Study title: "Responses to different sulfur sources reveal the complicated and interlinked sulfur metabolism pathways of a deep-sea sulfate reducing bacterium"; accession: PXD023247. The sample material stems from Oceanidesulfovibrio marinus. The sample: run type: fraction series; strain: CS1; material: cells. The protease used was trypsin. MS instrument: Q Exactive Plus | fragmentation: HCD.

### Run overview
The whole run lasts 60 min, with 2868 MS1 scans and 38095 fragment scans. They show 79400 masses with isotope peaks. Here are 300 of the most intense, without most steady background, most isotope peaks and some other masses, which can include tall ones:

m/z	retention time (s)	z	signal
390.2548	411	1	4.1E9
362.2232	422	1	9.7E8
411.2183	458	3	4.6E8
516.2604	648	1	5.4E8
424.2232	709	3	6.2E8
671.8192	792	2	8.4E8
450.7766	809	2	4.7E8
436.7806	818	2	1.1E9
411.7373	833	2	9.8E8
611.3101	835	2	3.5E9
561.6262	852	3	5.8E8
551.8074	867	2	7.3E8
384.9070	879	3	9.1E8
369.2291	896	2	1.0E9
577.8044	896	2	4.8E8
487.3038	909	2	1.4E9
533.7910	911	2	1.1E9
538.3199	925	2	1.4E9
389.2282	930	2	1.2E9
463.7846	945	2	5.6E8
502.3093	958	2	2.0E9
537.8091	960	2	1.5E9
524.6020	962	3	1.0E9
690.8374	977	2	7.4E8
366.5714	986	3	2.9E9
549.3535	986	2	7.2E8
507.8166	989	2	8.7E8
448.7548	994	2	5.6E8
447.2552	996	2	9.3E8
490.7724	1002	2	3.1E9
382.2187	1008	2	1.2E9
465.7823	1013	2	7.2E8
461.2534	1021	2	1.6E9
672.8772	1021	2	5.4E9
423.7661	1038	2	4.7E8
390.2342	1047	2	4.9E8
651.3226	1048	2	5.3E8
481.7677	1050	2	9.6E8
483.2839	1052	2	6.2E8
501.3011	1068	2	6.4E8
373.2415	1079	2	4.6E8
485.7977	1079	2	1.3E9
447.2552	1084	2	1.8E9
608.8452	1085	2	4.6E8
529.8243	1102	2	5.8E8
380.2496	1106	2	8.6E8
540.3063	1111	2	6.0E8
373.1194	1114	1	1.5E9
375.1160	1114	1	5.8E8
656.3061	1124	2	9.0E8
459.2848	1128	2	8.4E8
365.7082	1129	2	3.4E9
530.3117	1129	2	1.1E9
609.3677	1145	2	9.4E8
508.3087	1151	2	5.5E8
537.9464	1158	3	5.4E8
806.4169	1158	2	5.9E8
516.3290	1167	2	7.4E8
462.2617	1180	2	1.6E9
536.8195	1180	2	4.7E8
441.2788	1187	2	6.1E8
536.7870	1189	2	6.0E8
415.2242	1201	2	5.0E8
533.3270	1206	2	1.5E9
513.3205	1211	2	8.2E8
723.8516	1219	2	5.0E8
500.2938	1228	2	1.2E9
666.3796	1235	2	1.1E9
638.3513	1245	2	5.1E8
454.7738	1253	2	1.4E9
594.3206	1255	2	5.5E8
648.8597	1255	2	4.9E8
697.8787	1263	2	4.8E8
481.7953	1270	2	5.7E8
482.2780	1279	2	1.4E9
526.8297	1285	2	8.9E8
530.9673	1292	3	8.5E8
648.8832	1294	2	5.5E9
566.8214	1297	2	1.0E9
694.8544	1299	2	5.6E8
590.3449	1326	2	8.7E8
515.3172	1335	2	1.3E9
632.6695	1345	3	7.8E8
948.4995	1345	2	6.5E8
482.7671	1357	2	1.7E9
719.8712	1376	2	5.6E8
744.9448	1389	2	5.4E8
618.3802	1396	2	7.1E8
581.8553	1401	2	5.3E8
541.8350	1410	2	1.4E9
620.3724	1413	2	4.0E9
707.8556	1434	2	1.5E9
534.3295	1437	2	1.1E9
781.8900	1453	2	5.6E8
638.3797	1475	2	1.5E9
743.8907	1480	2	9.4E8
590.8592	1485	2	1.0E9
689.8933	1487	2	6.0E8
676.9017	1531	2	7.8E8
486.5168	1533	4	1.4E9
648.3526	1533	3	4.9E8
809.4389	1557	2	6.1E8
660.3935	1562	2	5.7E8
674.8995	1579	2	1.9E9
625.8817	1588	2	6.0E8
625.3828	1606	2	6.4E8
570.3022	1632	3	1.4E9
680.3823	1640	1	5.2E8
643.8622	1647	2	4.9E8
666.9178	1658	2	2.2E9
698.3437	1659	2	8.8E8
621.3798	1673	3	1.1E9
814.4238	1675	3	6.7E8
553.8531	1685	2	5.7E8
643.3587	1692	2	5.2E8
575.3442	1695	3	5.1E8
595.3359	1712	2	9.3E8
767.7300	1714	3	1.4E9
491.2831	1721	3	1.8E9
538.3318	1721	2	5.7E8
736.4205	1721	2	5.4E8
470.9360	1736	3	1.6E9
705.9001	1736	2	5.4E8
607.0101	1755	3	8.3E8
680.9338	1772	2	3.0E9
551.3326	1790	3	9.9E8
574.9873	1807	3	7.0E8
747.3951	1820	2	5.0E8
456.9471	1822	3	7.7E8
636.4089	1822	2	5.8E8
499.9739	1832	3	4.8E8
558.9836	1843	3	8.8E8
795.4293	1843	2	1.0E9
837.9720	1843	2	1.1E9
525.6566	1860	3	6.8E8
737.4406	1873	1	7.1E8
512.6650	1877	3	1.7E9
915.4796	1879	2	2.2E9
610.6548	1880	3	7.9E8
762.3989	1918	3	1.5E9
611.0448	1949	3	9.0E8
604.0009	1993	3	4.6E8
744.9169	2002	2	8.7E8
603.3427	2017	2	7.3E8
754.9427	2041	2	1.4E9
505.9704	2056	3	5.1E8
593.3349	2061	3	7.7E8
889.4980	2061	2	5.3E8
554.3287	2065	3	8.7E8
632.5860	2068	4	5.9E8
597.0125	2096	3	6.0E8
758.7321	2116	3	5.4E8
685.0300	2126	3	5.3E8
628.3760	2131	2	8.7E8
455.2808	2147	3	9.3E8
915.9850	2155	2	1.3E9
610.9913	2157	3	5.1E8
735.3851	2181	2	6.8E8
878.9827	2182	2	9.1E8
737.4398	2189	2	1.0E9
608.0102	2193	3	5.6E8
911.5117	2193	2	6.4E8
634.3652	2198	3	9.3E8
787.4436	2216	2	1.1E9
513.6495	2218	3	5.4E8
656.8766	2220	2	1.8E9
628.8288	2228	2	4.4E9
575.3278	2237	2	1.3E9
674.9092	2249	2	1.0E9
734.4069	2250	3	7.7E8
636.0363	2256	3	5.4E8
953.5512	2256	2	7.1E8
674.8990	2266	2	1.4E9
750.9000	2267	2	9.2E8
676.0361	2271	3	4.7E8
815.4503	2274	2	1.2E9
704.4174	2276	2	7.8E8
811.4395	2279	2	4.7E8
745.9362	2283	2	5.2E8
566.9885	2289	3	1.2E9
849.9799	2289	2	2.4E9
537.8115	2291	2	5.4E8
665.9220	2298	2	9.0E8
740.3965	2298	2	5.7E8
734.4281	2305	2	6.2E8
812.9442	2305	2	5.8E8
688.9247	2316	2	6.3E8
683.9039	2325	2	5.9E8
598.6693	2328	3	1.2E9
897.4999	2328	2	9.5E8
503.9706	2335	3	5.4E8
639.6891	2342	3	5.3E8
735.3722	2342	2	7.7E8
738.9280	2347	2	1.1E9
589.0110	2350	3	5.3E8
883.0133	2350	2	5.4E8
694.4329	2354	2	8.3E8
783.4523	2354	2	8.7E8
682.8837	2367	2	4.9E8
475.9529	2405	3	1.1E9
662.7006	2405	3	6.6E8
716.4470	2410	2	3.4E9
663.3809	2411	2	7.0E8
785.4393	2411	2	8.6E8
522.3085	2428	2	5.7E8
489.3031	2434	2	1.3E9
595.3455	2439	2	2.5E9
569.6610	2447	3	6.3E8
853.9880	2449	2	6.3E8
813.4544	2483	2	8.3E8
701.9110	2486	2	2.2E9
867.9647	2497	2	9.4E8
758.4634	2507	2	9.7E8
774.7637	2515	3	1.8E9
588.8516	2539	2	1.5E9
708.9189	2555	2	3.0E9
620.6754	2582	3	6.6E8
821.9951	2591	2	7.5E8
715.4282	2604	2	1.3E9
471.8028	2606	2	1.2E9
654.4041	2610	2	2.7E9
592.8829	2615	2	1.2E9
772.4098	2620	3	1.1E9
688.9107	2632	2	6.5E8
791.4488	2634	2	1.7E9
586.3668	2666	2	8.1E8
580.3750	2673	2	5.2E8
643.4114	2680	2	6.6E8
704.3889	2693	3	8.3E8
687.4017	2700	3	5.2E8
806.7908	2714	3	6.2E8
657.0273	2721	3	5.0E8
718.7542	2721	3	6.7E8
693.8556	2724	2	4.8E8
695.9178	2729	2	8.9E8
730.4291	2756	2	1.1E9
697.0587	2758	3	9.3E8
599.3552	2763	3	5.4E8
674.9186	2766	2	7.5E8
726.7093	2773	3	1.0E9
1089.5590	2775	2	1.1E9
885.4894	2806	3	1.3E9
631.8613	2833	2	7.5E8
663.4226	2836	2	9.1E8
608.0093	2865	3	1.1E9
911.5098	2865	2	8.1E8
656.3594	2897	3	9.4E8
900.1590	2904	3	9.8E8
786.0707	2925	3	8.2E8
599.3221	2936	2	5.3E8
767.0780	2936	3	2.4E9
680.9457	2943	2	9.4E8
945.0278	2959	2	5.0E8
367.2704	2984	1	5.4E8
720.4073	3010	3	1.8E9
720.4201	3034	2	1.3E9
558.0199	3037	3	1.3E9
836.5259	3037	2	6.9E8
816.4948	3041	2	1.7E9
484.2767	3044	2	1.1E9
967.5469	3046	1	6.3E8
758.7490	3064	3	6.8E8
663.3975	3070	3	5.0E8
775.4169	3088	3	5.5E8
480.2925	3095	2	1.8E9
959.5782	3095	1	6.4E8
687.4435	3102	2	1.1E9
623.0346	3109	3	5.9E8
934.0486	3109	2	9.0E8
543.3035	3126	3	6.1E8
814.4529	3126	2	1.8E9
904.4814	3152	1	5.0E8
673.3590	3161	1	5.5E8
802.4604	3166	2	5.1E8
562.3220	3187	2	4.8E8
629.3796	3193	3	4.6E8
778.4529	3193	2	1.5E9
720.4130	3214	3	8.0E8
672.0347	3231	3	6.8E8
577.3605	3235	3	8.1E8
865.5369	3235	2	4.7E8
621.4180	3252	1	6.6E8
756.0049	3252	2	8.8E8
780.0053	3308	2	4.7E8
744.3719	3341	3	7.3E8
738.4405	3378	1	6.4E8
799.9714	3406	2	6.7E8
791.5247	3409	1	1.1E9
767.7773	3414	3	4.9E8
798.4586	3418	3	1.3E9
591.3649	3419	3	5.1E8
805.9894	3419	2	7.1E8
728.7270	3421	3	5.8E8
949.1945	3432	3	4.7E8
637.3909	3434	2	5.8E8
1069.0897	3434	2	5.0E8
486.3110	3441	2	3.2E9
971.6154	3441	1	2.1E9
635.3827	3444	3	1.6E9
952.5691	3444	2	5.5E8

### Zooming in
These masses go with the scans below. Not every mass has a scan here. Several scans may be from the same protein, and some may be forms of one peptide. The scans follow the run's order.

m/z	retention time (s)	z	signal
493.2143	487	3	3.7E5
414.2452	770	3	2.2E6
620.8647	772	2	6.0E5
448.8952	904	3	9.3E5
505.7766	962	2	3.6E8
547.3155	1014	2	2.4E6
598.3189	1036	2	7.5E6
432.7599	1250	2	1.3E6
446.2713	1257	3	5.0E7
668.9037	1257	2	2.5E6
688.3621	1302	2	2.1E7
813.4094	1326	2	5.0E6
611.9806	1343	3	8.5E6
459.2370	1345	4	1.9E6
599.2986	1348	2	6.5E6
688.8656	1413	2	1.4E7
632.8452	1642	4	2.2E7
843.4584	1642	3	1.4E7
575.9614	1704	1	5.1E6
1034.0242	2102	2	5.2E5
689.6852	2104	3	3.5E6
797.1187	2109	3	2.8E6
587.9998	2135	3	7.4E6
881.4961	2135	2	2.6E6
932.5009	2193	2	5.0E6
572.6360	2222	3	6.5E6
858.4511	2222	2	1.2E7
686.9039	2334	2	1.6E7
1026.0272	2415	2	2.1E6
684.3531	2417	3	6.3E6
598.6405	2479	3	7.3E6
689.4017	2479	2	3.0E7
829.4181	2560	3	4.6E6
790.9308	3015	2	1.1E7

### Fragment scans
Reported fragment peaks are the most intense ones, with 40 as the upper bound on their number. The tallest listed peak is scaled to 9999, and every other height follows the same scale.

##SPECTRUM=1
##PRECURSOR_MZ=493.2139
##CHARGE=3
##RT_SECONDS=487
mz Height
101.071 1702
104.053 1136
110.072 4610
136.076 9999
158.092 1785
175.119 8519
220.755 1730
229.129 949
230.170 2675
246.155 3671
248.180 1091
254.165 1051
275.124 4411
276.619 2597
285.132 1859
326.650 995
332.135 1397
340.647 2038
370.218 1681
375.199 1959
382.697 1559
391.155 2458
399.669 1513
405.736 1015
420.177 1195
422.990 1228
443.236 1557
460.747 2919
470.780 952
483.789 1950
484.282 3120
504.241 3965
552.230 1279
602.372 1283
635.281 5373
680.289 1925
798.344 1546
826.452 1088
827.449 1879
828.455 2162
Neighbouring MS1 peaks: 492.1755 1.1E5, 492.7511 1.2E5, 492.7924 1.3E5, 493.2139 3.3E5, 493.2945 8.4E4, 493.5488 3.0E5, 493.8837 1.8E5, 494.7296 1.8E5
Peak assignments: 175.12 = y1, 246.16 = y2, 375.20 = y3, 504.24 = y4, 635.28 = y5, 798.34 = y6, 275.12 = b2, 552.23 = b4, 276.62 = b4(2+), 680.29 = b5, 340.65 = b5(2+), 158.09 = y1-17, 229.13 = y2-17, 420.18 = b3-18, 332.14 = b5-17(2+), 101.07 = Q immonium, 104.05 = M immonium, 110.07 = H immonium, 136.08 = Y immonium
Candidate: HHYNQYMEEAR - 99%

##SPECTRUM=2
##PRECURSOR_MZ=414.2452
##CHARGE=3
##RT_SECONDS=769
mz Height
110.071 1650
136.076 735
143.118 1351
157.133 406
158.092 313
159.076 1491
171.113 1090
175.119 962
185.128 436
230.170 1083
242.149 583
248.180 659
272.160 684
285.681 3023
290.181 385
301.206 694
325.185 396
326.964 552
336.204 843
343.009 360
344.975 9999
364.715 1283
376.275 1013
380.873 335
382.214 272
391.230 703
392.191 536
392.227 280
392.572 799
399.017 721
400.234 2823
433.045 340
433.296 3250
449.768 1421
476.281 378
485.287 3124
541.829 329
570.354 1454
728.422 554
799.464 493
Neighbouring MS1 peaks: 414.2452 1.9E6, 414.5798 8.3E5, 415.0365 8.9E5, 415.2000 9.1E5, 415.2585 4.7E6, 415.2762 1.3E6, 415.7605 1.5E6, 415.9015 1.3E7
Peak assignments: 376.28 = y1, 433.30 = y2, 570.35 = y3, 285.68 = y3(2+), 336.20 = y4(2+), 728.42 = y5, 364.72 = y5(2+), 799.46 = y6, 400.23 = y6(2+), 449.77 = y7(2+), 485.29 = y8(2+), 541.83 = y9(2+), 159.08 = b2, 272.16 = b3, 391.23 = y6-18(2+), 476.28 = y8-18(2+), 325.19 = b4-18, 143.12 = internal GI-28, 157.13 = internal IA-28, 171.11 = internal GI, 185.13 = internal IA, 242.15 = internal GIA, 110.07 = H immonium, 230.17 = tag ion
Candidate: TGIAVAGTHGK[+229.1629] - 99%

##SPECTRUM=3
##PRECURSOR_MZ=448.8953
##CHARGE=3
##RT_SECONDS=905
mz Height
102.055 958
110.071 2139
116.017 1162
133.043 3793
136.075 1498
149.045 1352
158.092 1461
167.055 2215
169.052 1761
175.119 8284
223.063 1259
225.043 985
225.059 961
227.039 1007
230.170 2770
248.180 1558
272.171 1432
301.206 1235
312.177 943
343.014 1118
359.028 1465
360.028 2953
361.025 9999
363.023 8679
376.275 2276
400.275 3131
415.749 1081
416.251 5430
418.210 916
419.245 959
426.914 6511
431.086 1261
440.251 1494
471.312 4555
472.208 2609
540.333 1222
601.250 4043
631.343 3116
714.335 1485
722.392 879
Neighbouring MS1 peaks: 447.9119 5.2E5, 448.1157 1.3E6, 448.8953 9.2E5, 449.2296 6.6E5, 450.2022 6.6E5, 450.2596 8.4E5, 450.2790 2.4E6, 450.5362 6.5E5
Peak assignments: 175.12 = y1, 312.18 = y2, 472.21 = y3, 601.25 = y4, 714.34 = y5, 301.21 = b1, 400.28 = b2, 471.31 = b3, 631.34 = b4, 158.09 = y1-17, 102.06 = E immonium, 110.07 = H immonium, 133.04 = C(cam) immonium, 230.17 = tag ion
Candidate: [+229.1629]-AVAC[+57.0215]IEC[+57.0215]HR - 99%

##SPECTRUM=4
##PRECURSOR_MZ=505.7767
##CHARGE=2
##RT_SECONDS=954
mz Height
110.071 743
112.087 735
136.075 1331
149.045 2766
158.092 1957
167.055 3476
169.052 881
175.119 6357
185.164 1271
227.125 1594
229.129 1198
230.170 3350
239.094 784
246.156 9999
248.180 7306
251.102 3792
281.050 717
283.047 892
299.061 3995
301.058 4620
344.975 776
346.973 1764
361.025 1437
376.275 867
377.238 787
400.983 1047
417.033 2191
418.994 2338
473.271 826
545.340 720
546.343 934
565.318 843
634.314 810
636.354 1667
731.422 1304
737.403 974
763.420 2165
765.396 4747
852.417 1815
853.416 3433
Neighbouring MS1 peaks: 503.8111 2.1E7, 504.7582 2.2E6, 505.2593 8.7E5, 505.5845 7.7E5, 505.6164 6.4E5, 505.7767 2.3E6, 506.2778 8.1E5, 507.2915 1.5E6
Peak assignments: 175.12 = y1, 246.16 = y2, 634.31 = y6, 377.24 = b1, 565.32 = b3, 636.35 = b4, 765.40 = b5, 158.09 = y1-17, 229.13 = y2-17, 737.40 = a5, 112.09 = R-17 immonium, 230.17 = tag ion
Candidate: [+229.1629]-FSTAEAR - 98%

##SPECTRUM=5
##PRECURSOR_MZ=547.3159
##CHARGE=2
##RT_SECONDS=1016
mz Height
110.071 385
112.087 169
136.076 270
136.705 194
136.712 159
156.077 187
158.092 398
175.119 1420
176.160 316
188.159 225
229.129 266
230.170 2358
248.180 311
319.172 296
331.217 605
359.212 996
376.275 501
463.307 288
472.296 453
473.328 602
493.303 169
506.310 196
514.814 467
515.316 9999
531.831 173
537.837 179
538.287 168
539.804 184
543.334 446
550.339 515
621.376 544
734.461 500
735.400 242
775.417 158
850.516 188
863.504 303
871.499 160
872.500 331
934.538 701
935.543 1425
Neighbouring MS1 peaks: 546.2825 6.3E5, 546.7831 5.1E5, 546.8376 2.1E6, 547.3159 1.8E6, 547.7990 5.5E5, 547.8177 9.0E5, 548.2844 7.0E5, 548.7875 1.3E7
Peak assignments: 175.12 = y1, 331.22 = b1, 735.40 = b5, 158.09 = y1-17, 229.13 = y2-17, 473.33 = a3, 515.32 = precursor-64(2+), 112.09 = R-17 immonium, 230.17 = tag ion
Candidate: [+229.1629]-TAVM[+15.9949]SIAR - 80%; [+229.1629]-EIASFAAR - 5%; anything else - 15%
More than one sequence is compatible with the scan.

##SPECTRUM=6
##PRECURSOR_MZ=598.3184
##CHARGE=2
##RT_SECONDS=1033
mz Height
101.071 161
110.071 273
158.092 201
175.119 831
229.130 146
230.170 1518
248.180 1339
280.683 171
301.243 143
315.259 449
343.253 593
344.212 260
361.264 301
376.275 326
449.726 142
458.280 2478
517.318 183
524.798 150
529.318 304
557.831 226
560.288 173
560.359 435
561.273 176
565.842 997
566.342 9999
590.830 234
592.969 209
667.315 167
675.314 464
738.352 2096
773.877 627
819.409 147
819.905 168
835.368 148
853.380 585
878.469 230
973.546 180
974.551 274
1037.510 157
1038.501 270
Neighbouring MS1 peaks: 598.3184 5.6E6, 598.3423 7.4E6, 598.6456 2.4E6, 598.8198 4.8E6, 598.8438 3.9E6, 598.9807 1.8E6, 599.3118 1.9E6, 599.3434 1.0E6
Peak assignments: 175.12 = y1, 667.32 = y6, 738.35 = y7, 853.38 = y8, 343.25 = b1, 458.28 = b2, 529.32 = b3, 158.09 = y1-17, 229.13 = y2-17, 835.37 = y8-18, 819.41 = b6-17, 315.26 = a1, 230.17 = tag ion
Candidate: [+229.1629]-LN[+0.9840]AYGSNAR - 99%

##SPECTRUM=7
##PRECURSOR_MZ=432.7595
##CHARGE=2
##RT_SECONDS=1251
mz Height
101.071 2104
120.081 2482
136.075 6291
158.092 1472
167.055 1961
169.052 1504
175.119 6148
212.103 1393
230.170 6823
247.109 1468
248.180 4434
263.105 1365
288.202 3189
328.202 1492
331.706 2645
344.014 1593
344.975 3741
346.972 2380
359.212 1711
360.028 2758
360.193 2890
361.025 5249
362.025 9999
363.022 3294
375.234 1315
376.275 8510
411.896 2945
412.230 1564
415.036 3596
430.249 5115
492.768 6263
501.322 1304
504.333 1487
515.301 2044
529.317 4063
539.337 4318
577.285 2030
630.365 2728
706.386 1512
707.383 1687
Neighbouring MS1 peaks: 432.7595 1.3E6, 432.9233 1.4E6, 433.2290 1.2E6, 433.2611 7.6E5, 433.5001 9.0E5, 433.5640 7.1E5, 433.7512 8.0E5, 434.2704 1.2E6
Peak assignments: none made
Candidate: no peptide assigned

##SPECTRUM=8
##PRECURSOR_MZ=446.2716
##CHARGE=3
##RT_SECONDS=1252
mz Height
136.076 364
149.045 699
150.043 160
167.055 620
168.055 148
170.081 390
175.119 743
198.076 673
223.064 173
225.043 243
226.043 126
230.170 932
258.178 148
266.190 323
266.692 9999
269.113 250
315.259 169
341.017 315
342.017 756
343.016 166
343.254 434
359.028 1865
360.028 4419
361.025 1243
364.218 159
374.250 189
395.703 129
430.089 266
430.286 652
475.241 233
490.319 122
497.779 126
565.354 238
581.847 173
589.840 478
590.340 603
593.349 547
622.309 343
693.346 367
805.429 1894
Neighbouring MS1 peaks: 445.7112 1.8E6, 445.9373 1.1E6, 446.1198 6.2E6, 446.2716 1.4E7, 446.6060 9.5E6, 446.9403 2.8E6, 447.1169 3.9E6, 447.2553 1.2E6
Peak assignments: 175.12 = y1, 266.69 = y2(2+), 497.78 = y6(2+), 343.25 = b1, 430.29 = b2, 593.35 = b3, 805.43 = b5, 581.85 = b6(2+), 258.18 = y2-17(2+), 364.22 = y4-17(2+), 315.26 = a1, 565.35 = a3, 136.08 = Y immonium, 230.17 = tag ion
Candidate: [+229.1629]-LSYPDK[+229.1629]R - 98%

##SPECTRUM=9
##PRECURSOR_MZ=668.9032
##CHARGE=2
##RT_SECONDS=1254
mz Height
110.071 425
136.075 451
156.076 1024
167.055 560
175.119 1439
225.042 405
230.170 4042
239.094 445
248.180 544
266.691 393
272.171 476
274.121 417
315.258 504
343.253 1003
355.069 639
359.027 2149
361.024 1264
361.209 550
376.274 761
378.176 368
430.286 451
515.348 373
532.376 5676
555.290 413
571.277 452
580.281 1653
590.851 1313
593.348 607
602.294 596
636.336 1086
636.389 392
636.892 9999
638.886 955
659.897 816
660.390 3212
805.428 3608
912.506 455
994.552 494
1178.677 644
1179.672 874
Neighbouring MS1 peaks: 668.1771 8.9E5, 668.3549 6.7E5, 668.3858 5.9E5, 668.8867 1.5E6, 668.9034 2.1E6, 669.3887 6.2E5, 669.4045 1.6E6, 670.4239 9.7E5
Same neutral mass as scan 8, at another charge and at about the same time. Shared peaks include that scan's b1, b2, b3, b5 and y1.
Peak assignments: 175.12 = y1, 532.38 = y2, 994.55 = y6, 343.25 = b1, 430.29 = b2, 593.35 = b3, 805.43 = b5, 515.35 = y2-17, 315.26 = a1, 659.90 = precursor-18(2+), 660.39 = precursor-17(2+), 136.08 = Y immonium, 230.17 = tag ion
Candidate: [+229.1629]-LSYPDK[+229.1629]R - 98%

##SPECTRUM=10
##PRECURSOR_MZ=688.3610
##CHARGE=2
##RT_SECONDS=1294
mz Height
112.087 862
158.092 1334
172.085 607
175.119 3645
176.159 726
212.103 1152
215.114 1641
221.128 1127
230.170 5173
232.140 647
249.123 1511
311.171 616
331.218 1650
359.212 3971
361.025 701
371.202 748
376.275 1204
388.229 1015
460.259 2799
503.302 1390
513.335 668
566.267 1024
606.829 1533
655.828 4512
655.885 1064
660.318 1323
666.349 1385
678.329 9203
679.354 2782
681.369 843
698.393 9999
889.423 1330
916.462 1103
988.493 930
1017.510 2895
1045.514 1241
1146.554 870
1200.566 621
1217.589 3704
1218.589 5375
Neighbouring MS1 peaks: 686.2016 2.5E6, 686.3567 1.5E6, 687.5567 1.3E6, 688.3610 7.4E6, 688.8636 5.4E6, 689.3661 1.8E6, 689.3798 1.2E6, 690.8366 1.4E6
Peak assignments: 175.12 = y1, 232.14 = y2, 388.23 = y4, 698.39 = y7, 916.46 = y8, 1017.51 = y9, 359.21 = b1, 460.26 = b2, 678.33 = b3, 889.42 = b5, 988.49 = b6, 1045.51 = b7, 158.09 = y1-17, 215.11 = y2-17, 371.20 = y4-17, 681.37 = y7-17, 660.32 = b3-18, 331.22 = a1, 679.35 = precursor-18(2+), 212.10 = internal PN, 311.17 = internal PNV, 112.09 = R-17 immonium, 230.17 = tag ion
Candidate: [+229.1629]-ETW[+31.9898]PNVGVGR - 90%

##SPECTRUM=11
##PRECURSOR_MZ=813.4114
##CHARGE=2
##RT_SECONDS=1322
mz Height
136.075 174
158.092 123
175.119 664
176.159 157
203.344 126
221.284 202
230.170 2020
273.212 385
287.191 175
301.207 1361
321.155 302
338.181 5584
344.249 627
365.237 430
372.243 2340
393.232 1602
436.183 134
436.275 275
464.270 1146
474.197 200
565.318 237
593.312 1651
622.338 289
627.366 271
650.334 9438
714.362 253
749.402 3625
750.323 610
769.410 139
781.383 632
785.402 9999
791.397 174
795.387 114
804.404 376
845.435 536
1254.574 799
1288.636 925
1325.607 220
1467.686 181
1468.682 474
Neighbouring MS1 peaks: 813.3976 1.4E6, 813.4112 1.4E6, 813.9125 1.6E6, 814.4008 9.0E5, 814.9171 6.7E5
Peak assignments: 175.12 = y1, 338.18 = y2, 781.38 = y7, 1254.57 = y11, 1325.61 = y12, 301.21 = b1, 372.24 = b2, 627.37 = b5, 845.44 = b6, 1288.64 = b11, 158.09 = y1-17, 321.16 = y2-17, 436.18 = y3-17, 273.21 = a1, 344.25 = a2, 804.40 = precursor-18(2+), 474.20 = internal PGTW[+31.9898], 136.08 = Y immonium, 230.17 = tag ion
Candidate: [+229.1629]-AAPGTW[+31.9898]TAGVDYR - 90%

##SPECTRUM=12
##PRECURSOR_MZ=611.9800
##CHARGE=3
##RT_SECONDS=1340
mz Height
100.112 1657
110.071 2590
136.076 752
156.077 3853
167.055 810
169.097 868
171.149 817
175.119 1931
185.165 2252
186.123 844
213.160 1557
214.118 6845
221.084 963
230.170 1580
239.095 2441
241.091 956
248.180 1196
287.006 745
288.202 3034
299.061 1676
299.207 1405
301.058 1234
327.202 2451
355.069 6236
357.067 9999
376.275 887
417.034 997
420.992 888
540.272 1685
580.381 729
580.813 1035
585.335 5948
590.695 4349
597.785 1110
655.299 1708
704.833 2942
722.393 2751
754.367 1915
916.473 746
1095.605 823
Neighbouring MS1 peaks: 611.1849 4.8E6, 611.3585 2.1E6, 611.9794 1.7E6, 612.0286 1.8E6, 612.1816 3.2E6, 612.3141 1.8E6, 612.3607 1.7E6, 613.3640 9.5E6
Peak assignments: 175.12 = y1, 288.20 = y2, 585.34 = y5, 722.39 = y6, 916.47 = y8, 540.27 = y9(2+), 597.79 = y10(2+), 655.30 = y11(2+), 704.83 = y12(2+), 754.37 = y13(2+), 214.12 = b3, 327.20 = b4, 186.12 = a3, 299.21 = a4, 169.10 = internal PA, 185.17 = internal VL-28, 213.16 = internal VL, 110.07 = H immonium, 136.08 = Y immonium
Candidate: GGVLVVDDYGHHPAEIR - 99%

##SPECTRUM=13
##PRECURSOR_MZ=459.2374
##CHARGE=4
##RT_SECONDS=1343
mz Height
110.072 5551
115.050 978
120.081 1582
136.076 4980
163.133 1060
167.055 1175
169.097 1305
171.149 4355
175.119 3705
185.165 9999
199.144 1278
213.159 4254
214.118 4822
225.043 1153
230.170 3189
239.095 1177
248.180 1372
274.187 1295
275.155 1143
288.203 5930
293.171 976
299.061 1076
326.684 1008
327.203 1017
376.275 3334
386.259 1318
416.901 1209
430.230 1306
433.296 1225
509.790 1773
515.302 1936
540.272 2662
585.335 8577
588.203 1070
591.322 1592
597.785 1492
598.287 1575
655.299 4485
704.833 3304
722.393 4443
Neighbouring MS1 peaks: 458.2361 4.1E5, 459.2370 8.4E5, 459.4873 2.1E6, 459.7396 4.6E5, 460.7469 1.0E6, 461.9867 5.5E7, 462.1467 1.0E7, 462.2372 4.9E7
The same neutral mass as scan 12, at another charge and at about the same time. The peaks in common include that scan's y1, y2, y5, y6, y9(2+), y10(2+), y11(2+) and y12(2+).
Peak assignments: 175.12 = y1, 288.20 = y2, 585.34 = y5, 293.17 = y5(2+), 722.39 = y6, 430.23 = y7(2+), 540.27 = y9(2+), 597.79 = y10(2+), 655.30 = y11(2+), 704.83 = y12(2+), 115.05 = b2, 214.12 = b3, 327.20 = b4, 169.10 = internal PA, 171.15 = internal VV-28, 185.17 = internal VL-28, 199.14 = internal VV, 213.16 = internal VL, 110.07 = H immonium, 136.08 = Y immonium, 598.29 = y10(2+)+i
Candidate: GGVLVVDDYGHHPAEIR - 99%

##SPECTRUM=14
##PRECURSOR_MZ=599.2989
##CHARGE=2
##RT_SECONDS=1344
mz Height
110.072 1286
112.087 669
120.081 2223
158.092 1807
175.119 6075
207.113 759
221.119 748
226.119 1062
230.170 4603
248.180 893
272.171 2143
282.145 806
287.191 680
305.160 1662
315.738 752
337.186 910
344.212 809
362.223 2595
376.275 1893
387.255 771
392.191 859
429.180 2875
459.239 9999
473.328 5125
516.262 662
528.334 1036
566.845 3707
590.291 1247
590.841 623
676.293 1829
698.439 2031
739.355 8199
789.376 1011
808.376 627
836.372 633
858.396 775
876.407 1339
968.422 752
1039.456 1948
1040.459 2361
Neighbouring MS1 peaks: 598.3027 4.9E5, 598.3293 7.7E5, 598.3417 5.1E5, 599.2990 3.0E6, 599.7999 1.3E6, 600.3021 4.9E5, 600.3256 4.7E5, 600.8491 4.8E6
Peak assignments: 175.12 = y1, 739.36 = y6, 287.19 = b1, 344.21 = b2, 459.24 = b3, 516.26 = b4, 676.29 = b5, 789.38 = b6, 876.41 = b7, 158.09 = y1-17, 305.16 = y2-17, 392.19 = y3-17, 836.37 = y7-18, 858.40 = b7-18, 590.29 = precursor-18(2+), 112.09 = R-17 immonium, 120.08 = F immonium, 230.17 = tag ion
Candidate: [+229.1629]-GGN[+0.9840]GC[+57.0215]LSFR - 99%

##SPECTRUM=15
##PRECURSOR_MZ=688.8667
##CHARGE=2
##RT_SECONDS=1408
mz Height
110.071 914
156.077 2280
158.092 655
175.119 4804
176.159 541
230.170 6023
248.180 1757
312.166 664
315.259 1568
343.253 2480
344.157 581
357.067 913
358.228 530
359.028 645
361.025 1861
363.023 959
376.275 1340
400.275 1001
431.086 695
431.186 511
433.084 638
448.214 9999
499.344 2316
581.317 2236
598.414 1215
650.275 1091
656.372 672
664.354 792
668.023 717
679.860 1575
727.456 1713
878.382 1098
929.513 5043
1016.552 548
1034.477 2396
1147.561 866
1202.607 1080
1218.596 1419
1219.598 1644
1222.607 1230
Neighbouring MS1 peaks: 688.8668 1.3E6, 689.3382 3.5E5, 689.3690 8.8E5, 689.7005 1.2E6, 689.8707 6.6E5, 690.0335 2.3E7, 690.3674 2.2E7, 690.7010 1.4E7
Peak assignments: 175.12 = y1, 448.21 = y4, 650.28 = y6, 878.38 = y8, 1034.48 = y10, 343.25 = b1, 400.28 = b2, 499.34 = b3, 598.41 = b4, 727.46 = b5, 929.51 = b7, 1016.55 = b8, 1202.61 = b10, 158.09 = y1-17, 344.16 = y3-17, 431.19 = y4-17, 315.26 = a1, 679.86 = precursor-18(2+), 230.17 = tag ion
Candidate: [+229.1629]-LGVVESDSGER - 99%

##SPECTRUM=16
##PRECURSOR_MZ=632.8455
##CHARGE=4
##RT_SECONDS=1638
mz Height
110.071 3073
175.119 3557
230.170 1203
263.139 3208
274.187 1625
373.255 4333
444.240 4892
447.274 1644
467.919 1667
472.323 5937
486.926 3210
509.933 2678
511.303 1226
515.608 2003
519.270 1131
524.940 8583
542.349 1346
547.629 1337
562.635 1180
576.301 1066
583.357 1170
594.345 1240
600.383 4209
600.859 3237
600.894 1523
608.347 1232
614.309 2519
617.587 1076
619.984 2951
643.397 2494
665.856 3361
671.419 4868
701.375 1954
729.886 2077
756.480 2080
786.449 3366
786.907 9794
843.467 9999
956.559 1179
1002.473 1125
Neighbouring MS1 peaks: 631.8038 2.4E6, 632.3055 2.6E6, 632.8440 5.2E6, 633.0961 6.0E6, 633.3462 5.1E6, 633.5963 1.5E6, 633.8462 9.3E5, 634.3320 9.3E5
Peak assignments: 175.12 = y1, 274.19 = y2, 373.26 = y3, 472.32 = y4, 600.38 = y5, 671.42 = y6, 786.45 = y7, 843.47 = y8, 956.56 = y9, 542.35 = b4, 643.40 = b5, 756.48 = b6, 447.27 = b7(2+), 511.30 = b8(2+), 608.35 = b10(2+), 665.86 = b11(2+), 444.24 = b11(3+), 701.38 = b12(2+), 467.92 = b12(3+), 729.89 = b13(2+), 486.93 = b13(3+), 786.91 = b14(2+), 524.94 = b14(3+), 562.64 = b15(3+), 619.98 = b17(3+), 583.36 = y5-17, 110.07 = H immonium, 230.17 = tag ion
Candidate: [+229.1629]-ALGATIHQGHDAGNLGDAQVVVR - 99%

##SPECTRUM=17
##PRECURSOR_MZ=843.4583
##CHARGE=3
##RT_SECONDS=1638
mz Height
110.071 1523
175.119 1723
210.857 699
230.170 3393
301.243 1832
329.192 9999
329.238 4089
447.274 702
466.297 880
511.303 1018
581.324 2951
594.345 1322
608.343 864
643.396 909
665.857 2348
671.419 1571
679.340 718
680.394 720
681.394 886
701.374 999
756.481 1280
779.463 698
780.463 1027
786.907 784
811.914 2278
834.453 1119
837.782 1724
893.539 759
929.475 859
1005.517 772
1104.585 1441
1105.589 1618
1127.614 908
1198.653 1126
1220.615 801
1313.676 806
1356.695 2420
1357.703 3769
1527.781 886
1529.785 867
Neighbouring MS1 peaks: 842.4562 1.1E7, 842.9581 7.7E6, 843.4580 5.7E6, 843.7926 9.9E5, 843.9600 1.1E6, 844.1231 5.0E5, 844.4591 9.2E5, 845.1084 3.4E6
Same neutral mass as scan 16, at another charge and at about the same time. Recurring here: that scan's b7(2+), b8(2+), b10(2+), b11(2+), b12(2+), b14(2+), y1 and y6.
Peak assignments: 175.12 = y1, 671.42 = y6, 1127.61 = y11, 1198.65 = y12, 1313.68 = y13, 643.40 = b5, 756.48 = b6, 893.54 = b7, 447.27 = b7(2+), 511.30 = b8(2+), 608.34 = b10(2+), 665.86 = b11(2+), 701.37 = b12(2+), 786.91 = b14(2+), 929.48 = b17(2+), 837.78 = precursor-17(3+), 110.07 = H immonium, 230.17 = tag ion
Candidate: [+229.1629]-ALGATIHQGHDAGNLGDAQVVVR - 90%

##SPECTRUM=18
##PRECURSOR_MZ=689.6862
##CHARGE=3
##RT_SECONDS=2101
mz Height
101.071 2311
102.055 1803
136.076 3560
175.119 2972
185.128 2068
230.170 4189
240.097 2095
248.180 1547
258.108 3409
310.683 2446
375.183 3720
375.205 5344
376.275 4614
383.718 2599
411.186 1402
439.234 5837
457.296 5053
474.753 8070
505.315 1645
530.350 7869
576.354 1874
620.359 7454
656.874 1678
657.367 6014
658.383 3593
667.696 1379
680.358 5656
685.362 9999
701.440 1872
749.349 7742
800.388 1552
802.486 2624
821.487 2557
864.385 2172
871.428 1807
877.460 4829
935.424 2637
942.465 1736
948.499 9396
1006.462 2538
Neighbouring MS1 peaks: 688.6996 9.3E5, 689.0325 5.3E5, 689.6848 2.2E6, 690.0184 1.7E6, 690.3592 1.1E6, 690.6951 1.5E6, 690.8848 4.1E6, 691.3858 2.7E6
Peak assignments: 175.12 = y1, 375.18 = y7(2+), 864.39 = y8, 935.42 = y9, 1006.46 = y10, 457.30 = b2, 620.36 = b3, 877.46 = b5, 948.50 = b6, 685.36 = y7-64, 800.39 = y8-64, 871.43 = y9-64, 942.47 = y10-64, 258.11 = internal AAD, 101.07 = Q immonium, 102.06 = E immonium, 136.08 = Y immonium, 230.17 = tag ion
Candidate: [+229.1629]-NLYEQALAADPAM[+15.9949]STAR - 99%

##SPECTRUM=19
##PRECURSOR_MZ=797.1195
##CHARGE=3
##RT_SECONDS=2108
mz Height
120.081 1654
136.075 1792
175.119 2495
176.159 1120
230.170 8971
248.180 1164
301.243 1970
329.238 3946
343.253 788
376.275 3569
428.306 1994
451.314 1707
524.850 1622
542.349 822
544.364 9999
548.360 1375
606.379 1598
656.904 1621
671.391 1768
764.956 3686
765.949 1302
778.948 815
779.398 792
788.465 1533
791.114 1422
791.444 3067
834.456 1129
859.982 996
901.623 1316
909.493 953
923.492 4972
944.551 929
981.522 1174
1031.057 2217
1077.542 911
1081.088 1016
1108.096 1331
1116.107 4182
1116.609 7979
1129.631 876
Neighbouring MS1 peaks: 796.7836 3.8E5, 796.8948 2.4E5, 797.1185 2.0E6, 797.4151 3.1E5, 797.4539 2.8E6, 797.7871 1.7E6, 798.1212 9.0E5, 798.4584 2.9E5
Peak assignments: 376.28 = y1, 544.36 = y3, 901.62 = y4, 451.31 = y4(2+), 524.85 = y5(2+), 606.38 = y6(2+), 656.90 = y7(2+), 859.98 = y10(2+), 981.52 = y12(2+), 1031.06 = y13(2+), 329.24 = b1, 428.31 = b2, 542.35 = b3, 671.39 = b4, 834.46 = b5, 1077.54 = b7, 923.49 = b11(2+), 301.24 = a1, 791.11 = precursor-18(3+), 791.44 = precursor-17(3+), 120.08 = F immonium, 136.08 = Y immonium, 230.17 = tag ion
Candidate: [+229.1629]-VVNEYNETYFK[+229.1629]PAK[+229.1629] - 99%

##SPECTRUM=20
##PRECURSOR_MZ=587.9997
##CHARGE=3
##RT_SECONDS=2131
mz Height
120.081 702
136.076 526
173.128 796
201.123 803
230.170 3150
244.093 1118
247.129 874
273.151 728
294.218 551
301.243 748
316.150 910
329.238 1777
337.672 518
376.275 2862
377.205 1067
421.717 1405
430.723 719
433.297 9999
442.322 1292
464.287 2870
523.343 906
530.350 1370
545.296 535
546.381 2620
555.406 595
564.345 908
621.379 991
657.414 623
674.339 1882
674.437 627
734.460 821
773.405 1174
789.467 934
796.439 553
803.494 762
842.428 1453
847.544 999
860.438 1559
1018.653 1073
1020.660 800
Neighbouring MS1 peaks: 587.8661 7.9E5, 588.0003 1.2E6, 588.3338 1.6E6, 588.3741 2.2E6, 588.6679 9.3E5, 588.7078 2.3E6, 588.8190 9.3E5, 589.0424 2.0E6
Peak assignments: 376.28 = y1, 433.30 = y2, 546.38 = y3, 674.44 = y4, 789.47 = y5, 377.21 = b1, 545.30 = b3, 674.34 = b4, 773.41 = b5, 860.44 = b6, 657.41 = y4-17, 796.44 = b6-64, 842.43 = b6-18, 173.13 = internal SI-28, 201.12 = internal SI, 244.09 = internal DQ, 316.15 = internal EVS, 230.17 = tag ion
Candidate: [+229.1629]-M[+15.9949]PAEVSIDQLGK[+229.1629] - 99%

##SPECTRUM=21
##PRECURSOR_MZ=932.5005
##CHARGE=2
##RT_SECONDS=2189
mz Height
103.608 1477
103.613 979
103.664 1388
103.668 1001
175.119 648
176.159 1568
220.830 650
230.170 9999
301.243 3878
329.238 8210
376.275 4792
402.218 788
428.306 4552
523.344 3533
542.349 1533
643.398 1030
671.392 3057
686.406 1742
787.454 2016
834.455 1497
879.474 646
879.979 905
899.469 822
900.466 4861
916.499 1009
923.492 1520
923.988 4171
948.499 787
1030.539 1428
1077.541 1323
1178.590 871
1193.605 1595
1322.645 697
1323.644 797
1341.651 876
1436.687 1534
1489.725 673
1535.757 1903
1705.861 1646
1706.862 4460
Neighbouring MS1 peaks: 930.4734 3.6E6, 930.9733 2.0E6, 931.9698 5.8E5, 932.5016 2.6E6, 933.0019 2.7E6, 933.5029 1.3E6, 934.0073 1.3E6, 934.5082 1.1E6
Relative to scan 19, the neutral mass is about 525.35 Da lighter. Shared peaks include that scan's b1, b2, b3, b4, b5, b7 and y1.
Peak assignments: 376.28 = y1, 523.34 = y2, 686.41 = y3, 787.45 = y4, 916.50 = y5, 1030.54 = y6, 1193.61 = y7, 1322.65 = y8, 1436.69 = y9, 1535.76 = y10, 329.24 = b1, 428.31 = b2, 542.35 = b3, 671.39 = b4, 834.46 = b5, 948.50 = b6, 1077.54 = b7, 1178.59 = b8, 1341.65 = b9, 899.47 = y5-17, 1323.64 = b9-18, 301.24 = a1, 643.40 = a4, 923.49 = precursor-18(2+), 923.99 = precursor-17(2+), 230.17 = tag ion
Candidate: [+229.1629]-VVNEYNETYFK[+229.1629] - 99%

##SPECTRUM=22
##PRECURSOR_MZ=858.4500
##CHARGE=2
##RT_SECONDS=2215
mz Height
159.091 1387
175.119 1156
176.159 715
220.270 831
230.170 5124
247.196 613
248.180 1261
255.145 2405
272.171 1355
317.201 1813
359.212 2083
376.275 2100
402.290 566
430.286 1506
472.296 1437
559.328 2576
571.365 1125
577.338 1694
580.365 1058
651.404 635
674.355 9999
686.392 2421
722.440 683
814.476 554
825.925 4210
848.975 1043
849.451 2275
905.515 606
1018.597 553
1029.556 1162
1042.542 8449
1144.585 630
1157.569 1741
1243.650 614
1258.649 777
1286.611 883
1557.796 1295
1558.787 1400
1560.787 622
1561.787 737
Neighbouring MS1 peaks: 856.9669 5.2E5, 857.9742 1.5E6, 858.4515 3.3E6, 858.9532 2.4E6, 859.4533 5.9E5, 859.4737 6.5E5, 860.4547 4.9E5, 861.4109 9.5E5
Peak assignments: 175.12 = y1, 272.17 = y2, 1042.54 = y11, 1157.57 = y12, 1286.61 = y13, 317.20 = b1, 430.29 = b2, 559.33 = b3, 674.36 = b4, 1258.65 = b12, 255.15 = y2-17, 402.29 = a2, 849.45 = precursor-18(2+), 159.09 = W immonium, 230.17 = tag ion
Candidate: [+229.1629]-SLEN[+0.9840]GAGSIAAGWPR - 99%

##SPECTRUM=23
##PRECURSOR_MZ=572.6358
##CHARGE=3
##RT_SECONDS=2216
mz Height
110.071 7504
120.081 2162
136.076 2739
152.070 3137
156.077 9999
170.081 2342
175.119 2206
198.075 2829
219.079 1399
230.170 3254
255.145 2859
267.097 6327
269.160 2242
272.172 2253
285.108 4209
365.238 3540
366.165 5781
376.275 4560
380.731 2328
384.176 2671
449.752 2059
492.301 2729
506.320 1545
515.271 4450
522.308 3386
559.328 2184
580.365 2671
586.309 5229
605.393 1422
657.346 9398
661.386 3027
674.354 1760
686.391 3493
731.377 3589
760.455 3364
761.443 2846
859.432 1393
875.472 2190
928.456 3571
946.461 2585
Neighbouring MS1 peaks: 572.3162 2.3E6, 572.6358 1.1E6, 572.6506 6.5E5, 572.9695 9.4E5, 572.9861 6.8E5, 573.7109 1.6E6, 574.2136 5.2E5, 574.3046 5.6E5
Same neutral mass as scan 22, in a different charge state and at about the same time. Shared peaks include scan 22's b3, b4, y1 and y2.
Peak assignments: 175.12 = y1, 272.17 = y2, 515.27 = y4, 586.31 = y5, 657.35 = y6, 559.33 = b3, 674.35 = b4, 731.38 = b5, 859.43 = b7, 946.46 = b8, 255.15 = y2-17, 928.46 = b8-18, 230.17 = tag ion
Candidate: [+229.1629]-SLEN[+0.9840]GAGSIAAGWPR - 99%

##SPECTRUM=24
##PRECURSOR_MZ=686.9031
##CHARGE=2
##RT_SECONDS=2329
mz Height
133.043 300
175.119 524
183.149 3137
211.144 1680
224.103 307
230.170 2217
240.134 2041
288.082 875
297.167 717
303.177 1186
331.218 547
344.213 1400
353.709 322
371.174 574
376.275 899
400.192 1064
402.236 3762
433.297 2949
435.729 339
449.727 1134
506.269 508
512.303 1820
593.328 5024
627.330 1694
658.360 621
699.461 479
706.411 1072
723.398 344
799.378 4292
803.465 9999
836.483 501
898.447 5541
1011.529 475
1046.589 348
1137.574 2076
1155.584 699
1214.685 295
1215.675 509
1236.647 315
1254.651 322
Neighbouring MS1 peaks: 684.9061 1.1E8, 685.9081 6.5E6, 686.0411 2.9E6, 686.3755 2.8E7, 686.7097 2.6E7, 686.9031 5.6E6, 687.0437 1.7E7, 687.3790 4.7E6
Peak assignments: 175.12 = y1, 303.18 = y2, 699.46 = b5, 230.17 = tag ion
Candidate: [+229.1629]-GLSVLIEEQR - 90%

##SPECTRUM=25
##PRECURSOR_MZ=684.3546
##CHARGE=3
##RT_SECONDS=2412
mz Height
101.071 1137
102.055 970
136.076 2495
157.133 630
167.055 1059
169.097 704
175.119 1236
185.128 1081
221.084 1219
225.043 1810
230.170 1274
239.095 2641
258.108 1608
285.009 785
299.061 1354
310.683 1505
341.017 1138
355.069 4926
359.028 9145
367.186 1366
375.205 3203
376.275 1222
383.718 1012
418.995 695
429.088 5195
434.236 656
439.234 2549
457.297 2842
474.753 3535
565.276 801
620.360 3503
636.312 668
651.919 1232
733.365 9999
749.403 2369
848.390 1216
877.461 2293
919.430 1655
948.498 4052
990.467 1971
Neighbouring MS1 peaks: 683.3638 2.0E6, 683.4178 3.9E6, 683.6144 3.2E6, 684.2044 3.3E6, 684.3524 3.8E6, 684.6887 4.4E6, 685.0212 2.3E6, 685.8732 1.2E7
Against scan 18, this peptide measures about 15.99 Da lighter. The peaks in common include scan 18's b2, b3, b5, b6 and y1. Shifted by that mass, divided by the ion's charge: that scan's y7(2+) to 367.19, y8 to 848.39, y9 to 919.43, y10 to 990.47.
Peak assignments: 175.12 = y1, 434.24 = y4, 565.28 = y5, 636.31 = y6, 733.37 = y7, 367.19 = y7(2+), 848.39 = y8, 919.43 = y9, 990.47 = y10, 457.30 = b2, 620.36 = b3, 749.40 = b4, 877.46 = b5, 948.50 = b6, 157.13 = internal AL-28, 169.10 = internal PA, 185.13 = internal AL, 258.11 = internal EQ, 101.07 = Q immonium, 102.06 = E immonium, 136.08 = Y immonium, 230.17 = tag ion
Candidate: [+229.1629]-NLYEQALAADPAMSTAR - 99%

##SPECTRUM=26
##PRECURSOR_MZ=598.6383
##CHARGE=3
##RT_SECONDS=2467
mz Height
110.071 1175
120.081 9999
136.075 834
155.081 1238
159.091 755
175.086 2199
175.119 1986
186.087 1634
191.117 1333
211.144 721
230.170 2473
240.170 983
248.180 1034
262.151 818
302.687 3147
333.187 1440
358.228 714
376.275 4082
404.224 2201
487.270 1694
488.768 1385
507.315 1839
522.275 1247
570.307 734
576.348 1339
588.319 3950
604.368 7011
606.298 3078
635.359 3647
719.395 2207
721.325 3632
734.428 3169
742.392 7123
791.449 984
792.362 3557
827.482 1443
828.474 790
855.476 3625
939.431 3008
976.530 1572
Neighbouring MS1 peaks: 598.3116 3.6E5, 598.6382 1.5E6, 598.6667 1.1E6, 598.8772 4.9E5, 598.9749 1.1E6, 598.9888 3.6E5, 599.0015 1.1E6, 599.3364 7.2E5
Peak assignments: 175.12 = y1, 262.15 = y2, 333.19 = y3, 404.22 = y4, 606.30 = y5, 721.33 = y6, 792.36 = y7, 939.43 = y8, 358.23 = b1, 487.27 = b2, 588.32 = b3, 742.39 = b5, 855.48 = b6, 570.31 = b3-18, 827.48 = a6, 155.08 = internal PG, 120.08 = F immonium, 159.09 = W immonium, 230.17 = tag ion
Candidate: [+229.1629]-QETPGIFADW[+15.9949]AASR - 90%

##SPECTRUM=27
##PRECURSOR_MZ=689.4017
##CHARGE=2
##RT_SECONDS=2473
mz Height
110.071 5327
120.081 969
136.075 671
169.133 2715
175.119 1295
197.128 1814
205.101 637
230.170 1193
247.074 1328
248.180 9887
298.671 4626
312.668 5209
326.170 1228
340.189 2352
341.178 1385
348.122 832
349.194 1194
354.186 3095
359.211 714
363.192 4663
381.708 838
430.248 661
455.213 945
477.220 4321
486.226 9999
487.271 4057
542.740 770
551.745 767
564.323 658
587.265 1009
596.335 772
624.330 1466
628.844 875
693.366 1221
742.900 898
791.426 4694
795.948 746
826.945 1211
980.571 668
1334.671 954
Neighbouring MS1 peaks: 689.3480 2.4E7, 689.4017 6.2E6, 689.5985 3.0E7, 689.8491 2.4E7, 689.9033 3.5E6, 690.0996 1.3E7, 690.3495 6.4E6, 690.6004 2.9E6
Peak assignments: 175.12 = y1, 791.43 = b5, 120.08 = F immonium, 230.17 = tag ion
Candidate: [+229.1629]-FVDEAVITVR - 60%; anything else - 40%

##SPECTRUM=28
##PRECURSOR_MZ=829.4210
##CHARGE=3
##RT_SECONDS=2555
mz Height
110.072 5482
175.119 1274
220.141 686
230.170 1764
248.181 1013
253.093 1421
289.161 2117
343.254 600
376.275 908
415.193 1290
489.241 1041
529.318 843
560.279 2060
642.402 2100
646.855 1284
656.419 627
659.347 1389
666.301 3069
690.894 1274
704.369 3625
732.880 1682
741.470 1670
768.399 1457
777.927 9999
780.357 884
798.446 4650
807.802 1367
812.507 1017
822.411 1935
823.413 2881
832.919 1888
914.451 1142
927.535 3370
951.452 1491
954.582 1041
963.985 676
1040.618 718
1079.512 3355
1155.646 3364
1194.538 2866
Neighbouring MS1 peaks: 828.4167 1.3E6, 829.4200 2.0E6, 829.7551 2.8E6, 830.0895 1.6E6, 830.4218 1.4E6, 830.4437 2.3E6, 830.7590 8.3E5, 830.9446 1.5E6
Peak assignments: 175.12 = y1, 289.16 = y3, 489.24 = y5, 560.28 = y6, 659.35 = y7, 822.41 = y8, 951.45 = y9, 1079.51 = y11, 1194.54 = y12, 666.30 = y13(2+), 780.36 = y15(2+), 529.32 = b3, 642.40 = b4, 741.47 = b5, 812.51 = b6, 927.54 = b7, 1040.62 = b8, 1155.65 = b9, 646.86 = b10(2+), 704.37 = b11(2+), 732.88 = b12(2+), 768.40 = b13(2+), 832.92 = b14(2+), 914.45 = b15(2+), 963.99 = b16(2+), 823.41 = precursor-18(3+), 253.09 = internal DH, 110.07 = H immonium, 230.17 = tag ion
Candidate: [+229.1629]-EGLLVADLDHDGAEYVAAEGGR - 99%

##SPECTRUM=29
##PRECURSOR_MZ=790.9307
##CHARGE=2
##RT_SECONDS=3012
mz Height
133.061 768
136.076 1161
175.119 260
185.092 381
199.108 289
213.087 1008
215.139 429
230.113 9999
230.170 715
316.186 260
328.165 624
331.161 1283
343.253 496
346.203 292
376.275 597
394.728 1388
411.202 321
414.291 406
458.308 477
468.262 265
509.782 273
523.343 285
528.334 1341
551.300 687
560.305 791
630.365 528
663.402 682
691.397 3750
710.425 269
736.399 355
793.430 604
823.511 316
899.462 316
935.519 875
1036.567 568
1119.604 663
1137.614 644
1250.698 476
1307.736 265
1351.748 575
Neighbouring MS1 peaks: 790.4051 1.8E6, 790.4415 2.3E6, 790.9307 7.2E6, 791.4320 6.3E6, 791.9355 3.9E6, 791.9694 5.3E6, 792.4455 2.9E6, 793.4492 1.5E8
Peak assignments: 133.06 = y1, 230.11 = y2, 331.16 = y3, 343.25 = b1, 414.29 = b2, 528.33 = b3, 691.40 = b4, 935.52 = b6, 1036.57 = b7, 1137.61 = b8, 1250.70 = b9, 1351.75 = b10, 213.09 = y2-17, 1119.60 = b8-18, 663.40 = a4, 199.11 = internal TP, 215.14 = internal TL, 316.19 = internal TTL, 560.31 = internal PFTTL, 136.08 = Y immonium, 230.17 = tag ion
Candidate: [+229.1629]-IANYPFTTLTPN - 99%

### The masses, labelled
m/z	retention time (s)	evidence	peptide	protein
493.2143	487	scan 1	HHYNQYMEEAR	Hydroxylamine oxidoreductase (A0ABX6NL64)
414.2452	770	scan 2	TGIAVAGTHGK[+229.1629]	murC
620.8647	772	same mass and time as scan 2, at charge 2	TGIAVAGTHGK[+229.1629]	murC
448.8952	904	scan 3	[+229.1629]-AVAC[+57.0215]IEC[+57.0215]HR	Hydroxylamine oxidoreductase (A0ABX6NL64)
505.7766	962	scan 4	[+229.1629]-FSTAEAR	Hydroxylamine oxidoreductase (A0ABX6NL64)
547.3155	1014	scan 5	[+229.1629]-TAVM[+15.9949]SIAR (uncertain)	SDR family oxidoreductase (A0ABX6NHD7), if the peptide is right
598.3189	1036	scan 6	[+229.1629]-LN[+0.9840]AYGSNAR	murC
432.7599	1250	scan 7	unlabelled	-
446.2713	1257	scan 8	[+229.1629]-LSYPDK[+229.1629]R	murC
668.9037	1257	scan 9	[+229.1629]-LSYPDK[+229.1629]R	murC
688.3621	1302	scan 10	[+229.1629]-ETW[+31.9898]PNVGVGR	Hydroxylamine oxidoreductase (A0ABX6NL64)
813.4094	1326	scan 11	[+229.1629]-AAPGTW[+31.9898]TAGVDYR	Hydroxylamine oxidoreductase (A0ABX6NL64)
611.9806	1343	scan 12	GGVLVVDDYGHHPAEIR	murC
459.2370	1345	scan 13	GGVLVVDDYGHHPAEIR	murC
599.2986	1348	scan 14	[+229.1629]-GGN[+0.9840]GC[+57.0215]LSFR	obg
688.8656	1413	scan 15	[+229.1629]-LGVVESDSGER	obg
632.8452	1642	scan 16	[+229.1629]-ALGATIHQGHDAGNLGDAQVVVR	murC
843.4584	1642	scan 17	[+229.1629]-ALGATIHQGHDAGNLGDAQVVVR	murC
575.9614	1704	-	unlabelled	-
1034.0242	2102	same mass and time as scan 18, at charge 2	[+229.1629]-NLYEQALAADPAM[+15.9949]STAR	Radical SAM protein (A0ABX6NAA5)
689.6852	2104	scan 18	[+229.1629]-NLYEQALAADPAM[+15.9949]STAR	Radical SAM protein (A0ABX6NAA5)
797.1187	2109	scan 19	[+229.1629]-VVNEYNETYFK[+229.1629]PAK[+229.1629]	Hydroxylamine oxidoreductase (A0ABX6NL64)
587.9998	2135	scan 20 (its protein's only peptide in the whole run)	[+229.1629]-M[+15.9949]PAEVSIDQLGK[+229.1629]	NADH-quinone oxidoreductase subunit J (A0A6P1ZKW5) (rests on one peptide)
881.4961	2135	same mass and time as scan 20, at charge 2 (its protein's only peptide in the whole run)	[+229.1629]-M[+15.9949]PAEVSIDQLGK[+229.1629]	NADH-quinone oxidoreductase subunit J (A0A6P1ZKW5) (rests on one peptide)
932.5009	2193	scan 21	[+229.1629]-VVNEYNETYFK[+229.1629]	Hydroxylamine oxidoreductase (A0ABX6NL64)
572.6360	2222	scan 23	[+229.1629]-SLEN[+0.9840]GAGSIAAGWPR	Radical SAM protein (A0ABX6NAA5)
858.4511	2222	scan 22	[+229.1629]-SLEN[+0.9840]GAGSIAAGWPR	Radical SAM protein (A0ABX6NAA5)
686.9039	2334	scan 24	[+229.1629]-GLSVLIEEQR	SDR family oxidoreductase (A0ABX6NHD7)
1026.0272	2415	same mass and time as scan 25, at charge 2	[+229.1629]-NLYEQALAADPAMSTAR	Radical SAM protein (A0ABX6NAA5)
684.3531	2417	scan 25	[+229.1629]-NLYEQALAADPAMSTAR	Radical SAM protein (A0ABX6NAA5)
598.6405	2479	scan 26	[+229.1629]-QETPGIFADW[+15.9949]AASR	Hydroxylamine oxidoreductase (A0ABX6NL64)
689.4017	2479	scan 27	[+229.1629]-FVDEAVITVR (uncertain)	obg, if the peptide is right
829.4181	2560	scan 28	[+229.1629]-EGLLVADLDHDGAEYVAAEGGR	obg
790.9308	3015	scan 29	[+229.1629]-IANYPFTTLTPN	obg

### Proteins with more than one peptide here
- Scans 1, 3, 4, 10, 11, 19, 21 and 26: 8 peptides of Hydroxylamine oxidoreductase (E8L03_19655, A0ABX6NL64). These scans cover residues 21-43, 160-169, 188-194, 234-246, 325-338 and 397-407 of its 440 residues.
- Scans 2, 6, 8, 9, 12, 13, 16 and 17: 5 peptides of UDP-N-acetylmuramate--L-alanine ligase (murC, A0ABX6NFP6). These scans cover residues 49-71, 107-117, 143-151, 320-336 and 344-350 of its 454 residues.
- Scans 14, 15, 28 and 29: 4 peptides of GTPase Obg (obg, A0A6P1ZH00). These scans cover residues 16-24, 144-165 and 229-251 of its 385 residues. Scan 27 may belong here too.
- Scans 18, 22, 23 and 25: 2 peptides of Radical SAM protein (E8L03_00650, A0ABX6NAA5). These scans cover residues 292-308 and 387-401 of its 422 residues.